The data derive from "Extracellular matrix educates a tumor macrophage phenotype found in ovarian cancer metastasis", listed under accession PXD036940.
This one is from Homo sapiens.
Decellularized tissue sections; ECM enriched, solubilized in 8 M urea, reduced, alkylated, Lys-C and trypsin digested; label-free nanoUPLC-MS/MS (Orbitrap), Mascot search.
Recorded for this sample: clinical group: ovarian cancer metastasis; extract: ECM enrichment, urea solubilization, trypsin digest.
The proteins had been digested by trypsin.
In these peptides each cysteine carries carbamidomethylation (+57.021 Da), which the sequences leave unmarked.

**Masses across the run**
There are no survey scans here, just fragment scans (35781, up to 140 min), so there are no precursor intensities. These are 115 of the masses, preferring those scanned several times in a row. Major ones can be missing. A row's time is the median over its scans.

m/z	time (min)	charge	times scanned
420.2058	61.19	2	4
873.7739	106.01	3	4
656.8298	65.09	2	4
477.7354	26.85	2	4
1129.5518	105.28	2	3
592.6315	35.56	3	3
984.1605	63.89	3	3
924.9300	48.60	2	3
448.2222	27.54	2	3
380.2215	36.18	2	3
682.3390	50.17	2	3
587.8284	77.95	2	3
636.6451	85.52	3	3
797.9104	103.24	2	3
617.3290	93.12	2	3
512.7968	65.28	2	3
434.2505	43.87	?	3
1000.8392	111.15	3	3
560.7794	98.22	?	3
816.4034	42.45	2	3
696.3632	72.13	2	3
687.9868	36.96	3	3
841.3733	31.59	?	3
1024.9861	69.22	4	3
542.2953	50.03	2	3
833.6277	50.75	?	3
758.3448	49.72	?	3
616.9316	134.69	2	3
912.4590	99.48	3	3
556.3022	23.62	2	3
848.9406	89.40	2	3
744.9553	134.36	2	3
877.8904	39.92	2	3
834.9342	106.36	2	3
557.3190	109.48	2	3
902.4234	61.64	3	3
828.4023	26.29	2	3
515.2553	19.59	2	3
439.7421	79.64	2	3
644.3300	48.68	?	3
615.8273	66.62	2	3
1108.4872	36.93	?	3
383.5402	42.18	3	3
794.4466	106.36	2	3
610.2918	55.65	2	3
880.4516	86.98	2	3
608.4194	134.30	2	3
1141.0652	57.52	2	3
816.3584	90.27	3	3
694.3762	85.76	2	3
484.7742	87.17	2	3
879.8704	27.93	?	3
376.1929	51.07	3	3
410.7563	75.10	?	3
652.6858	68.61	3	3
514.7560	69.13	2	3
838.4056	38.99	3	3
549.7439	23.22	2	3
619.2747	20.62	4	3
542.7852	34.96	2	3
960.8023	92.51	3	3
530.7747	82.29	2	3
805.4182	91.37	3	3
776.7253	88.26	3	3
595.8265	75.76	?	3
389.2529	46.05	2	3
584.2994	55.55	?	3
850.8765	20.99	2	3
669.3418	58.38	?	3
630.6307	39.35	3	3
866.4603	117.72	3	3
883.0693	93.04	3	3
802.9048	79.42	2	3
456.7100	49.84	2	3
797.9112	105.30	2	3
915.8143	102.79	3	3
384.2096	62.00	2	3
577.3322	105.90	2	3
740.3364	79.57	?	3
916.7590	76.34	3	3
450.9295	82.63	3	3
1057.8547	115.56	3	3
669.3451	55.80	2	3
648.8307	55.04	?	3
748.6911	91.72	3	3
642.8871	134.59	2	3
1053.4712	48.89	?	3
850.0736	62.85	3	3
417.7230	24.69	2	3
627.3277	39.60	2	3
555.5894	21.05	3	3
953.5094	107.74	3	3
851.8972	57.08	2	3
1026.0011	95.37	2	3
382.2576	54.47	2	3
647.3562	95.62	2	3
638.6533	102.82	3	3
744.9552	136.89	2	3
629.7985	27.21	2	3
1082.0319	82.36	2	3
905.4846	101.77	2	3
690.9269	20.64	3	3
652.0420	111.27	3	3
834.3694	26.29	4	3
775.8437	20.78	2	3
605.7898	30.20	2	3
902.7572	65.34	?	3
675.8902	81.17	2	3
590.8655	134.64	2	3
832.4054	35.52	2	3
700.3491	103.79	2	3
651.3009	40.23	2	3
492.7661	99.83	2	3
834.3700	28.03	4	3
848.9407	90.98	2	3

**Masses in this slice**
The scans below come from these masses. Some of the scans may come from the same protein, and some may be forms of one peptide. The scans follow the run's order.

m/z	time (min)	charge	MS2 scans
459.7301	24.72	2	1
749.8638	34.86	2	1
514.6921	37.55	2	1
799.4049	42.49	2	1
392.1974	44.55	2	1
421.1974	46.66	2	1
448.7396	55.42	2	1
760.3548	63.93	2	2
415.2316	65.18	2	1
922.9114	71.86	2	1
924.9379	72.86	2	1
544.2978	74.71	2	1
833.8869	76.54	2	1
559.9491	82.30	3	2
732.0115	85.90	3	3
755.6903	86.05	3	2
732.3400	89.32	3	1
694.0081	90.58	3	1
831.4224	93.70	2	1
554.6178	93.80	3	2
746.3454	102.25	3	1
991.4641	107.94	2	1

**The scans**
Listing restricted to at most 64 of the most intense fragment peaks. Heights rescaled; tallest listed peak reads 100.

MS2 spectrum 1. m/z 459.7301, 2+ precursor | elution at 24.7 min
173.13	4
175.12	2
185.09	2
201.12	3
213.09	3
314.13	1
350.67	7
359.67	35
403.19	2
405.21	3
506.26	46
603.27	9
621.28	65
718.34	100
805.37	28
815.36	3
Fragment matches:
175.12 y1
405.21 y3
506.26 y4
621.28 y5
718.34 y6
359.67 y6++
805.37 y7
403.19 y7++
201.12 b2
603.27 y5-H2O
350.67 y6-H2O++
173.13 a2
185.09 internal SP
213.09 internal PD
314.13 internal PDT
ID: ISPDTTER, high, 99%

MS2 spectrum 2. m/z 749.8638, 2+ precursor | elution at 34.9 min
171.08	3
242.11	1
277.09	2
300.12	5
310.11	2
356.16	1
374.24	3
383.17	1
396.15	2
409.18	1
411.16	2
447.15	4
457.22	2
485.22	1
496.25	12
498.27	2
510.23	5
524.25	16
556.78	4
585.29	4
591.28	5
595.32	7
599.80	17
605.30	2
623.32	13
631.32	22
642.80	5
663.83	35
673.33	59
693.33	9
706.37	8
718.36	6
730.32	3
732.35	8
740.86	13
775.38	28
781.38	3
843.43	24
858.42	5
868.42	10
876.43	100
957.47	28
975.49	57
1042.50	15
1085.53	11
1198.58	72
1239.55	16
Fragment matches:
374.24 y4
631.32 y6
718.36 y7
775.38 y8
876.43 y9
975.49 y10
556.78 y11++
585.29 y12++
642.80 y13++
693.33 y14++
524.25 b5
623.32 b6
781.38 b8
868.42 b9
1239.55 b13
858.42 y9-H2O
957.47 y10-H2O
605.30 b6-H2O
496.25 a5
595.32 a6
740.86 precursor-H2O++
242.11 internal GSP
310.11 internal DGH
409.18 internal DGHV
411.16 internal TDGH
485.22 internal PCGGI
ID: ITDGHVTGSPCGGIK, fairly high, 90%

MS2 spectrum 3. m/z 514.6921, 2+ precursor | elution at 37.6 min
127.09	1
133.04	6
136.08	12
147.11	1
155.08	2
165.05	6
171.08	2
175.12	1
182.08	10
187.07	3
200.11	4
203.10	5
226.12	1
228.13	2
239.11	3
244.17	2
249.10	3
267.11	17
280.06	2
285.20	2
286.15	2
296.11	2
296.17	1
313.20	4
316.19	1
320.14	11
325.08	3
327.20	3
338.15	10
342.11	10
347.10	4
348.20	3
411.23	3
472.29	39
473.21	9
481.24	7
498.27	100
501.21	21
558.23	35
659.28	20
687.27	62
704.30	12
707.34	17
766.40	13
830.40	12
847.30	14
Fragment matches:
182.08 y1
342.11 y2
267.11 b2
338.15 b3
501.21 b4
558.23 b5
687.27 b6
847.30 b7
249.10 b2-H2O
320.14 b3-H2O
239.11 a2
473.21 a4
659.28 a6
187.07 internal GE
347.10 internal GEC
133.04 immonium C(cam)
136.08 immonium Y
ID: HEAYGECY, high, 99%

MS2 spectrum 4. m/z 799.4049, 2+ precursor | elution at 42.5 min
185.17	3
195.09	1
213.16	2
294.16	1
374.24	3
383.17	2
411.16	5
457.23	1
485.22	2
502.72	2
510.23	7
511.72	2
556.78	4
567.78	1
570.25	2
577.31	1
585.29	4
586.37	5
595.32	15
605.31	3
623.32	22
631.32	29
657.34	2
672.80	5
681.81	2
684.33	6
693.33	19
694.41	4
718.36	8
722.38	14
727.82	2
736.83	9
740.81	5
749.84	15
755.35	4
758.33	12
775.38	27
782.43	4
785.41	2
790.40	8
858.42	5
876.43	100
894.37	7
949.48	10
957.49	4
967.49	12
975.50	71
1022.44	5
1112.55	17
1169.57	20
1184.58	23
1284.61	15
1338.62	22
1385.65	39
Relative to scan 2, this peptide measures about 99.08 Da heavier. Recurring here: scan 2's y6, y7, y8, y9, y10, y11++, y12++ and y14++. Shifted by that mass: that scan's b5 to 623.32 (b6 here), b6 to 722.38 (b7 here), b9 to 967.49 (b10 here), b13 to 1338.62 (b14 here).
Fragment matches:
374.24 y4
631.32 y6
718.36 y7
775.38 y8
876.43 y9
975.50 y10
1112.55 y11
556.78 y11++
1169.57 y12
585.29 y12++
1284.61 y13
1385.65 y14
693.33 y14++
213.16 b2
623.32 b6
722.38 b7
967.49 b10
1338.62 b14
858.42 y9-H2O
957.49 y10-H2O
605.31 b6-H2O
949.48 b10-H2O
185.17 a2
595.32 a6
790.40 precursor-H2O++
195.09 internal GH
294.16 internal GHV
411.16 internal TDGH
485.22 internal PCGGI
ID: VITDGHVTGSPCGGIK, high, 99%

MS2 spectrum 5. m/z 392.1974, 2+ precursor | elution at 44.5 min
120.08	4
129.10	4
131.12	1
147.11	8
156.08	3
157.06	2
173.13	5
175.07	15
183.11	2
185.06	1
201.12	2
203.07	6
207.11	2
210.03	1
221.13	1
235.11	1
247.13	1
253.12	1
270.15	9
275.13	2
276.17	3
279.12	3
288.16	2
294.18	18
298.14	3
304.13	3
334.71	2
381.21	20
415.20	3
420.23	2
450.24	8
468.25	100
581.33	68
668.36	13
Fragment matches:
147.11 y1
294.18 y2
381.21 y3
468.25 y4
581.33 y5
668.36 y6
203.07 b2
129.10 y1-H2O
276.17 y2-H2O
450.24 y4-H2O
185.06 b2-H2O
298.14 b3-H2O
175.07 a2
288.16 a3
173.13 internal SL-CO
183.11 internal SL-H2O
201.12 internal SL
207.11 internal SF-CO
235.11 internal SF
120.08 immonium F
ID: DSLSSFK, high, 99%

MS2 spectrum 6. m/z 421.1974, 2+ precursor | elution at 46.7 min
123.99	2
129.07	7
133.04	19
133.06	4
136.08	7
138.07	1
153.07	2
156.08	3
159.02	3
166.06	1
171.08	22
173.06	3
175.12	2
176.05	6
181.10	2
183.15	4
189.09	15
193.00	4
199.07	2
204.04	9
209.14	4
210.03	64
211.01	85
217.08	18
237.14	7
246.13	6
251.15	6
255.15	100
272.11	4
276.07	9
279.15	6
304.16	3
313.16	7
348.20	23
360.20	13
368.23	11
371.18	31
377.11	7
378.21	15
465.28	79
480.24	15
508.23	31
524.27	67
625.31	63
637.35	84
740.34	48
Fragment matches:
255.15 y2
368.23 y3
465.28 y4
625.31 y5
313.16 y5++
740.34 y6
217.08 b2
377.11 b3
237.14 y2-H2O
199.07 b2-H2O
189.09 a2
348.20 internal PIH
371.18 internal CPI
508.23 internal CPIH
133.04 immonium C(cam)
ID: TDCPIHV, high, 99%

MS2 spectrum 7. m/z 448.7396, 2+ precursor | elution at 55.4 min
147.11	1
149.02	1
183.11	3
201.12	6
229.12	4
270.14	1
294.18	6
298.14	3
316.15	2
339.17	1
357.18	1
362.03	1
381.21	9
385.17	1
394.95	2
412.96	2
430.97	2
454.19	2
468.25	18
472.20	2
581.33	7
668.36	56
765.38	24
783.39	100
Compared with scan 5, this peptide measures about 113.08 Da heavier. Shared peaks include that scan's y1, y2, y3, y4, y5 and y6. Moved by the same mass: scan 5's b2 to 316.15 (b3 here).
Fragment matches:
147.11 y1
294.18 y2
381.21 y3
468.25 y4
581.33 y5
668.36 y6
783.39 y7
229.12 b2
316.15 b3
765.38 y7-H2O
298.14 b3-H2O
201.12 a2
ID: IDSLSSFK, high, 99%

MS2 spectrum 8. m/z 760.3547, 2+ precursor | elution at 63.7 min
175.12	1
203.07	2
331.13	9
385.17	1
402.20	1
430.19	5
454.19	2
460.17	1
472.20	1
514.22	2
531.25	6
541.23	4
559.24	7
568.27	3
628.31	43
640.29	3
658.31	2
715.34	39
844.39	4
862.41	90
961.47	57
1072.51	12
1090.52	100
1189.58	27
Fragment matches:
175.12 y1
531.25 y5
628.31 y6
715.34 y7
862.41 y8
961.47 y9
1090.52 y10
1189.58 y11
203.07 b2
331.13 b3
430.19 b4
559.24 b5
658.31 b6
514.22 y5-NH3
844.39 y8-H2O
1072.51 y10-H2O
541.23 b5-H2O
640.29 b6-H2O
402.20 a4
454.19 internal PPGSD
472.20 internal DQVE
ID: SDQVEVFSPPGSDR, high, 99%

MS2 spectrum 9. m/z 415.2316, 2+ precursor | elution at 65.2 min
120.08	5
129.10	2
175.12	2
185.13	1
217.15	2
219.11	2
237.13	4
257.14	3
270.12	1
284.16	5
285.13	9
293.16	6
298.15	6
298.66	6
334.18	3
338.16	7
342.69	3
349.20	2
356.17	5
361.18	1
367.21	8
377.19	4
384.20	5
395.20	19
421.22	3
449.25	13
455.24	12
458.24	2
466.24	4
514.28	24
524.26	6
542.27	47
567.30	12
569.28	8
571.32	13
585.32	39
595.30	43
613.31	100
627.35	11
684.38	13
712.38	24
Fragment matches:
217.15 y2
395.20 b4
542.27 b5
613.31 b6
712.38 b7
377.19 b4-H2O
524.26 b5-H2O
595.30 b6-H2O
298.15 b6-H2O++
367.21 a4
585.32 a6
684.38 a7
219.11 internal FA
237.13 internal VH
257.14 internal HF-CO
285.13 internal HF
356.17 internal HFA
384.20 internal VHF
455.24 internal VHFA
120.08 immonium F
ID: GTVHFAVV, fairly high, 95%

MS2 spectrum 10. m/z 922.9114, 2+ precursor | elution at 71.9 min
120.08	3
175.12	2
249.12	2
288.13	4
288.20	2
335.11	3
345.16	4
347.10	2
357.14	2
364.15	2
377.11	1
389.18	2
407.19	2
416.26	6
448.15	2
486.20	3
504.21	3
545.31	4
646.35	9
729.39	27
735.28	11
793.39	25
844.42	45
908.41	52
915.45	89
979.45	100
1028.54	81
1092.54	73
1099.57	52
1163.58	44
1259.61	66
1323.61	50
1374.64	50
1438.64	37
Fragment matches:
175.12 y1
288.20 y2
416.26 y3
545.31 y4
646.35 y5
793.39 y6
908.41 y7
979.45 y8
1092.54 y9
1163.58 y10
1323.61 y11
1438.64 y12
407.19 b4
729.39 y6-CH4SO
844.42 y7-CH4SO
915.45 y8-CH4SO
1028.54 y9-CH4SO
1099.57 y10-CH4SO
1259.61 y11-CH4SO
1374.64 y12-CH4SO
288.13 b3-H2O
389.18 b4-H2O
504.21 b5-H2O
735.28 b7-H2O
249.12 internal TF
345.16 internal CAL
347.10 internal DCA
364.15 internal FTD
377.11 internal TDC
448.15 internal TDCA
120.08 immonium F
ID: GTFTDCALAN[Deamidated]M[Oxidation]TEQIR, high, 99%

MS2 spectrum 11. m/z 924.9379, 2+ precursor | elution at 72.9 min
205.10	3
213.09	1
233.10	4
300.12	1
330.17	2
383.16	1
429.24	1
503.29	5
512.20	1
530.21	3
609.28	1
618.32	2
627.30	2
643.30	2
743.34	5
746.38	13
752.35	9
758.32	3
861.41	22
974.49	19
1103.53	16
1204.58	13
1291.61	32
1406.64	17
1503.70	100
Fragment matches:
503.29 y4
618.32 y5
746.38 y6
861.41 y7
974.49 y8
1103.53 y9
1204.58 y10
1291.61 y11
1406.64 y12
1503.70 y13
752.35 y13++
233.10 b2
743.34 y13-H2O++
205.10 a2
213.09 internal PD
300.12 internal PDS
330.17 internal DTI
530.21 internal PDSTE
643.30 internal PDSTEI
ID: TMLPDSTEIDQDTINR, high, 99%

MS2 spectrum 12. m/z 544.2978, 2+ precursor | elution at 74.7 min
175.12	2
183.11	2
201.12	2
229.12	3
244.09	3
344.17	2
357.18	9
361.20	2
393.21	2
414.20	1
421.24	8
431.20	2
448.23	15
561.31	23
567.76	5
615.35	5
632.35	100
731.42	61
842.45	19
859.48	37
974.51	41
Fragment matches:
175.12 y1
361.20 y2
448.23 y3
561.31 y4
632.35 y5
731.42 y6
859.48 y7
974.51 y8
229.12 b2
357.18 b3
344.17 y2-NH3
431.20 y3-NH3
842.45 y7-NH3
421.24 y7-H2O++
201.12 a2
244.09 internal DQ
414.20 internal DQVA
ID: LDQVALSWR, high, 99%

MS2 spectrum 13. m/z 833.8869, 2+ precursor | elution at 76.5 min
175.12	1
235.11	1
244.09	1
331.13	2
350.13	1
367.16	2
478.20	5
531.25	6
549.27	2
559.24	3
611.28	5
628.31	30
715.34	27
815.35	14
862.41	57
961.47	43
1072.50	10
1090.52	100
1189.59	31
Against scan 8, this peptide measures about 147.06 Da heavier. Recurring here: that scan's y1, y5, y6, y7, y8, y9, y10 and y11. Shifted by that mass: that scan's b2 to 350.13 (b3 here), b3 to 478.20 (b4 here).
Fragment matches:
175.12 y1
531.25 y5
628.31 y6
715.34 y7
862.41 y8
961.47 y9
1090.52 y10
1189.59 y11
235.11 b2
350.13 b3
478.20 b4
611.28 y6-NH3
1072.50 y10-H2O
244.09 internal DQ
331.13 internal SDQ
ID: FSDQVEVFSPPGSDR, high, 99%

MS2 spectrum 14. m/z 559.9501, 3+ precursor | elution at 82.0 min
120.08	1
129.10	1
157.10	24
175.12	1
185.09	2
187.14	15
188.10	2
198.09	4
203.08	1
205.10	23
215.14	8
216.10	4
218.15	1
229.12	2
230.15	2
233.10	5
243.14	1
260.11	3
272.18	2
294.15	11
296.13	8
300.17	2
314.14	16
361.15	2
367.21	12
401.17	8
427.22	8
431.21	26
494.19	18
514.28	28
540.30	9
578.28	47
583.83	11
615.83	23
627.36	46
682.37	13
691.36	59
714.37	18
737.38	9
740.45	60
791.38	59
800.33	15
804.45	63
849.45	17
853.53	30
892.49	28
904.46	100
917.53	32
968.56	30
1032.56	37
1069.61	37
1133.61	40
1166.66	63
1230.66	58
Fragment matches:
294.15 y2
431.21 y3
578.28 y4
691.36 y5
804.45 y6
917.53 y7
1032.56 y8
1133.61 y9
1230.66 y10
615.83 y10++
233.10 b2
361.15 b3
129.10 y1-H2O
230.15 y2-CH4SO
367.21 y3-CH4SO
514.28 y4-CH4SO
627.36 y5-CH4SO
740.45 y6-CH4SO
853.53 y7-CH4SO
968.56 y8-CH4SO
1069.61 y9-CH4SO
1166.66 y10-CH4SO
583.83 y10-CH4SO++
714.37 y12-H2O++
205.10 a2
296.13 internal PTD-H2O
314.14 internal PTD
401.17 internal SPTD
427.22 internal PTDI
540.30 internal PTDIL
120.08 immonium F
ID: TMQSPTDILLFHM[Oxidation]K, high, 99%

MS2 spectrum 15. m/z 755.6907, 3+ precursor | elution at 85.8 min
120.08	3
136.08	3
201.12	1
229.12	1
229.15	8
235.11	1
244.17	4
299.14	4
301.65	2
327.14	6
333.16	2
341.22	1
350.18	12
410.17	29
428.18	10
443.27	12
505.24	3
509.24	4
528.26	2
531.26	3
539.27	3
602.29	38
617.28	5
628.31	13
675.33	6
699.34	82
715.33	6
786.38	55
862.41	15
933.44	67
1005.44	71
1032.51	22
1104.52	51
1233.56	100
Fragment matches:
505.24 y5
602.29 y6
301.65 y6++
699.34 y7
350.18 y7++
786.38 y8
933.44 y9
1032.51 y10
528.26 b5
675.33 b6
1005.44 b9
1104.52 b10
1233.56 b11
617.28 b11++
201.12 internal VE-CO
229.12 internal VE
235.11 internal FS
120.08 immonium F
136.08 immonium Y
ID: YGGLHFSDQVEVFSPPGSDRA, high, 99%

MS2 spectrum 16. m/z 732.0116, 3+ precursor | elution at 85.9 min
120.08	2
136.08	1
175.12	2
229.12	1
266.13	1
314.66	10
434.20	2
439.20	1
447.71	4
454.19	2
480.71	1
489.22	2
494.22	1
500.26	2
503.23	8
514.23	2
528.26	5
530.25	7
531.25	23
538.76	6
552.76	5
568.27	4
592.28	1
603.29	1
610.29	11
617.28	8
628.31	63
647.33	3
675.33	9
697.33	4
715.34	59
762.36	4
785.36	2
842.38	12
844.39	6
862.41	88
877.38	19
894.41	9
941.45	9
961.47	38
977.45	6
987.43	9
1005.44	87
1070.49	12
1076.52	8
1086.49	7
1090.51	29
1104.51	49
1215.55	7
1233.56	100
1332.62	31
Compared with scan 15, the neutral mass is about 71.04 Da lighter. The peaks in common include that scan's b5, b6, b9, b10, b11 and b11++. Moved by the same mass, divided by the ion's charge: that scan's y5 to 434.20 (y4 here), y6 to 531.25 (y5 here), y6++ to 266.13 (y5++ here), y7 to 628.31 (y6 here), y7++ to 314.66 (y6++ here).
Fragment matches:
175.12 y1
434.20 y4
531.25 y5
266.13 y5++
628.31 y6
314.66 y6++
715.34 y7
862.41 y8
961.47 y9
1090.51 y10
528.26 b5
675.33 b6
762.36 b7
877.38 b8
439.20 b8++
1005.44 b9
503.23 b9++
1104.51 b10
552.76 b10++
1233.56 b11
617.28 b11++
1332.62 b12
514.23 y5-NH3
610.29 y6-H2O
697.33 y7-H2O
844.39 y8-H2O
987.43 b9-H2O
494.22 b9-H2O++
1086.49 b10-H2O
1215.55 b11-H2O
500.26 a5
647.33 a6
977.45 a9
1076.52 a10
229.12 internal VE
454.19 internal PPGSD
120.08 immonium F
136.08 immonium Y
ID: YGGLHFSDQVEVFSPPGSDR, high, 99%

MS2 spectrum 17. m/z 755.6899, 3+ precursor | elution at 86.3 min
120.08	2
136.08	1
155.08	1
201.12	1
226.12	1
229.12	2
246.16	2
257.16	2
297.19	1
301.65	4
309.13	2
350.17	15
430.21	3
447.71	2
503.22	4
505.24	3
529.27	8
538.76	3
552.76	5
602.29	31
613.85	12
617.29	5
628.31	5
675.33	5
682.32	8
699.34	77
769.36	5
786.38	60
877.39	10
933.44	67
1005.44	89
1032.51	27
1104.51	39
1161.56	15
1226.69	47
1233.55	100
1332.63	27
The same precursor as scan 15. Recurring here: that scan's y5, y6, y6++, y7, y7++, y8, y9 and y10.
Fragment matches:
246.16 y2
505.24 y5
602.29 y6
301.65 y6++
699.34 y7
350.17 y7++
786.38 y8
933.44 y9
1032.51 y10
1161.56 y11
675.33 b6
877.39 b8
1005.44 b9
503.22 b9++
1104.51 b10
552.76 b10++
1233.55 b11
617.29 b11++
1332.63 b12
430.21 y4-H2O
682.32 y7-NH3
155.08 internal PG
201.12 internal VE-CO
229.12 internal VE
120.08 immonium F
136.08 immonium Y
ID: YGGLHFSDQVEVFSPPGSDRA, high, 99%

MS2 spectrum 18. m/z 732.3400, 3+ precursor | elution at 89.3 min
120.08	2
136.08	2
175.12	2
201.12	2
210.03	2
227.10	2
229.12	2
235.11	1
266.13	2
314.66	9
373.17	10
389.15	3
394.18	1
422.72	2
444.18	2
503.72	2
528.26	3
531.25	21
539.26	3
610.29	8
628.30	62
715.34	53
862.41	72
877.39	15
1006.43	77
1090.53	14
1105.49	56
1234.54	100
Against scan 16, this peptide measures about 0.99 Da heavier. Shared peaks include that scan's y1, y5, y5++, y6, y6++, y7, y8 and y10. Shifted by that mass, divided by the ion's charge: that scan's b9 to 1006.43, b9++ to 503.72, b10 to 1105.49, b11 to 1234.54.
Fragment matches:
175.12 y1
531.25 y5
266.13 y5++
628.30 y6
314.66 y6++
715.34 y7
862.41 y8
1090.53 y10
528.26 b5
877.39 b8
1006.43 b9
503.72 b9++
1105.49 b10
1234.54 b11
610.29 y6-H2O
201.12 internal Q[Deamidated]V-CO
229.12 internal Q[Deamidated]V
235.11 internal FS
120.08 immonium F
136.08 immonium Y
ID: YGGLHFSDQ[Deamidated]VEVFSPPGSDR, high, 98%

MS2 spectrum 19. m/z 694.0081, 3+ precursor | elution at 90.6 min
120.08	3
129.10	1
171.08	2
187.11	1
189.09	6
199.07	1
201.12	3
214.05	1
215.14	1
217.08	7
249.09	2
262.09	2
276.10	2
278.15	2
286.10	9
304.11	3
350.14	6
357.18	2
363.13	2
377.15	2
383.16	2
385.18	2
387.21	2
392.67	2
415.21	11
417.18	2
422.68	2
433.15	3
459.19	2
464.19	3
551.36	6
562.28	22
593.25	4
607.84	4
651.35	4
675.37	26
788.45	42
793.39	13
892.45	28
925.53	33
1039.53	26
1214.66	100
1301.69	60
Fragment matches:
278.15 y2
415.21 y3
562.28 y4
675.37 y5
788.45 y6
1214.66 y10
607.84 y10++
1301.69 y11
651.35 y11++
217.08 b2
304.11 b3
129.10 y1-H2O
199.07 b2-H2O
286.10 b3-H2O
385.18 b4-H2O
189.09 a2
187.11 internal SV
201.12 internal VT
249.09 internal TM[Oxidation]
377.15 internal TM[Oxidation]Q
120.08 immonium F
ID: SESVTM[Oxidation]QSPTDILLFHMK, high, 99%

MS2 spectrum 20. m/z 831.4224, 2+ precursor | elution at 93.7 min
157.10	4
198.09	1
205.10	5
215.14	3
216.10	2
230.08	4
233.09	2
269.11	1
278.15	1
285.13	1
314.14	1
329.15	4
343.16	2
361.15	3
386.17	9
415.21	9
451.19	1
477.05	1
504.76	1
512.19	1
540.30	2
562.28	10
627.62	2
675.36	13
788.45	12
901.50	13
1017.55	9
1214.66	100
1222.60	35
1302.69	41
Relative to scan 14, this peptide measures about 16.00 Da lighter. Recurring here: scan 14's b2 and b3. Shifted by that mass: scan 14's y2 to 278.15, y3 to 415.21, y4 to 562.28, y5 to 675.36, y6 to 788.45.
Fragment matches:
278.15 y2
415.21 y3
562.28 y4
675.36 y5
788.45 y6
1214.66 y10
233.09 b2
361.15 b3
205.10 a2
198.09 internal QS-H2O
216.10 internal QS
269.11 internal HM
285.13 internal FH
314.14 internal PTD
540.30 internal PTDIL
ID: TMQSPTDILLFHMK, high, 99%

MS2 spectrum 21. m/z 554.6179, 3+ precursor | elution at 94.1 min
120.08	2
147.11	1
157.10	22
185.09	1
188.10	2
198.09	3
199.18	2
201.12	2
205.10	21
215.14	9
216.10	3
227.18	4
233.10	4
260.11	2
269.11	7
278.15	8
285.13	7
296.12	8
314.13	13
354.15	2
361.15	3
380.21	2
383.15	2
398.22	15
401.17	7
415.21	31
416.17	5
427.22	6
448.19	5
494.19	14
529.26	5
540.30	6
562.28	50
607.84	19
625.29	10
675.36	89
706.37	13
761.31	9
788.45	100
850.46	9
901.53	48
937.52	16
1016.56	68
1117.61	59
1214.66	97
Same neutral mass as scan 20, in a different charge state and at about the same time. Recurring here: scan 20's b2, b3, y2, y3, y4, y5, y6 and y10.
Fragment matches:
147.11 y1
278.15 y2
415.21 y3
562.28 y4
675.36 y5
788.45 y6
901.53 y7
1016.56 y8
1117.61 y9
1214.66 y10
607.84 y10++
233.10 b2
361.15 b3
448.19 b4
761.31 b7
706.37 y12-H2O++
205.10 a2
157.10 internal SP-CO
185.09 internal SP
188.10 internal QS-CO
198.09 internal QS-H2O
199.18 internal IL-CO
216.10 internal QS
227.18 internal IL
260.11 internal MQ
269.11 internal HM
285.13 internal FH
296.12 internal PTD-H2O
314.13 internal PTD
398.22 internal LFH
401.17 internal SPTD
427.22 internal PTDI
529.26 internal LFHM
540.30 internal PTDIL
120.08 immonium F
ID: TMQSPTDILLFHMK, high, 99%

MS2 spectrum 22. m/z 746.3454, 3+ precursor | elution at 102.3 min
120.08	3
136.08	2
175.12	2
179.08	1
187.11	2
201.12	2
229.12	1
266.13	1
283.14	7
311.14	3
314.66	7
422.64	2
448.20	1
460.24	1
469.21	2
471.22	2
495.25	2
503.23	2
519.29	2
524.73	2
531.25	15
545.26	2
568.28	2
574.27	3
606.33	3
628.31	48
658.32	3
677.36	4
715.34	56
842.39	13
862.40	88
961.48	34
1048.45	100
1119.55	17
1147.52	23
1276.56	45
Fragment matches:
175.12 y1
531.25 y5
266.13 y5++
628.31 y6
314.66 y6++
715.34 y7
862.40 y8
961.48 y9
1048.45 b9
524.73 b9++
1147.52 b10
574.27 b10++
1276.56 b11
179.08 a1
201.12 internal VE-CO
229.12 internal VE
120.08 immonium F
136.08 immonium Y
ID: [Carbamyl]-YGGLHFSDQVEVFSPPGSDR, very low, 30%; else none of these, medium, 70%

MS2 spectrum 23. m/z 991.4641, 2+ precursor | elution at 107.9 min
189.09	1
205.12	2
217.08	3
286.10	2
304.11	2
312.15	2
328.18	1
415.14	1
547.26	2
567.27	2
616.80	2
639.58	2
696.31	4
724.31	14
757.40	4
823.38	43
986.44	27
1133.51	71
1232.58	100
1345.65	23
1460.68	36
Fragment matches:
205.12 y2
217.08 b2
724.31 b6
823.38 b7
986.44 b8
1133.51 b9
1232.58 b10
616.80 b10++
1345.65 b11
1460.68 b12
189.09 a2
286.10 internal DTS-H2O
304.11 internal DTS
328.18 internal VLD
547.26 internal HVYF
757.40 internal PIHVYF
ID: TDCPIHVYFVLDTSESV, high, 99%

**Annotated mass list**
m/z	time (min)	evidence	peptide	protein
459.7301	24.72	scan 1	ISPDTTER	COL6A2
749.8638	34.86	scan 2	ITDGHVTGSPCGGIK	COL6A2
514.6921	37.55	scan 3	HEAYGECY	COL6A2
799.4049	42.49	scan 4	VITDGHVTGSPCGGIK	COL6A2
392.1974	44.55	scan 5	DSLSSFK	COL6A2
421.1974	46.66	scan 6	TDCPIHV	COL6A2
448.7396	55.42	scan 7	IDSLSSFK	COL6A2
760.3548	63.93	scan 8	SDQVEVFSPPGSDR	COL6A2
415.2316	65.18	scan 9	GTVHFAVV	COL6A2
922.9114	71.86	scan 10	GTFTDCALAN[Deamidated]M[Oxidation]TEQIR	COL6A2
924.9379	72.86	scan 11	TMLPDSTEIDQDTINR	COL6A2
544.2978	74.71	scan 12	LDQVALSWR	COL6A2
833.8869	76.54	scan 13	FSDQVEVFSPPGSDR	COL6A2
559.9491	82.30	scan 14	TMQSPTDILLFHM[Oxidation]K	COL6A2
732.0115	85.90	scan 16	YGGLHFSDQVEVFSPPGSDR	COL6A2
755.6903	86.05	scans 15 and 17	YGGLHFSDQVEVFSPPGSDRA	COL6A2
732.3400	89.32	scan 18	YGGLHFSDQ[Deamidated]VEVFSPPGSDR	COL6A2
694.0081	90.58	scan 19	SESVTM[Oxidation]QSPTDILLFHMK	COL6A2
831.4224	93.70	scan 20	TMQSPTDILLFHMK	COL6A2
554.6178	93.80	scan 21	TMQSPTDILLFHMK	COL6A2
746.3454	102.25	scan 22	[Carbamyl]-YGGLHFSDQVEVFSPPGSDR (only a guess)	COL6A2, if the peptide is right
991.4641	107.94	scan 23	TDCPIHVYFVLDTSESV	COL6A2

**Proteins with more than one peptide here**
- Scans 1, 2, 3, 4, 5, 6, 7, 8, 9, 10, 11, 12, 13, 14, 15, 16, 17, 18, 19, 20, 21 and 23: 18 peptides of Collagen alpha-2(VI) chain (COL6A2, P12110). These scans cover residues 26-33, 41-71, 87-116, 131-146, 152-174, 218-233, 240-247 and 681-688 of its 1019 residues. Scan 22 may belong here too.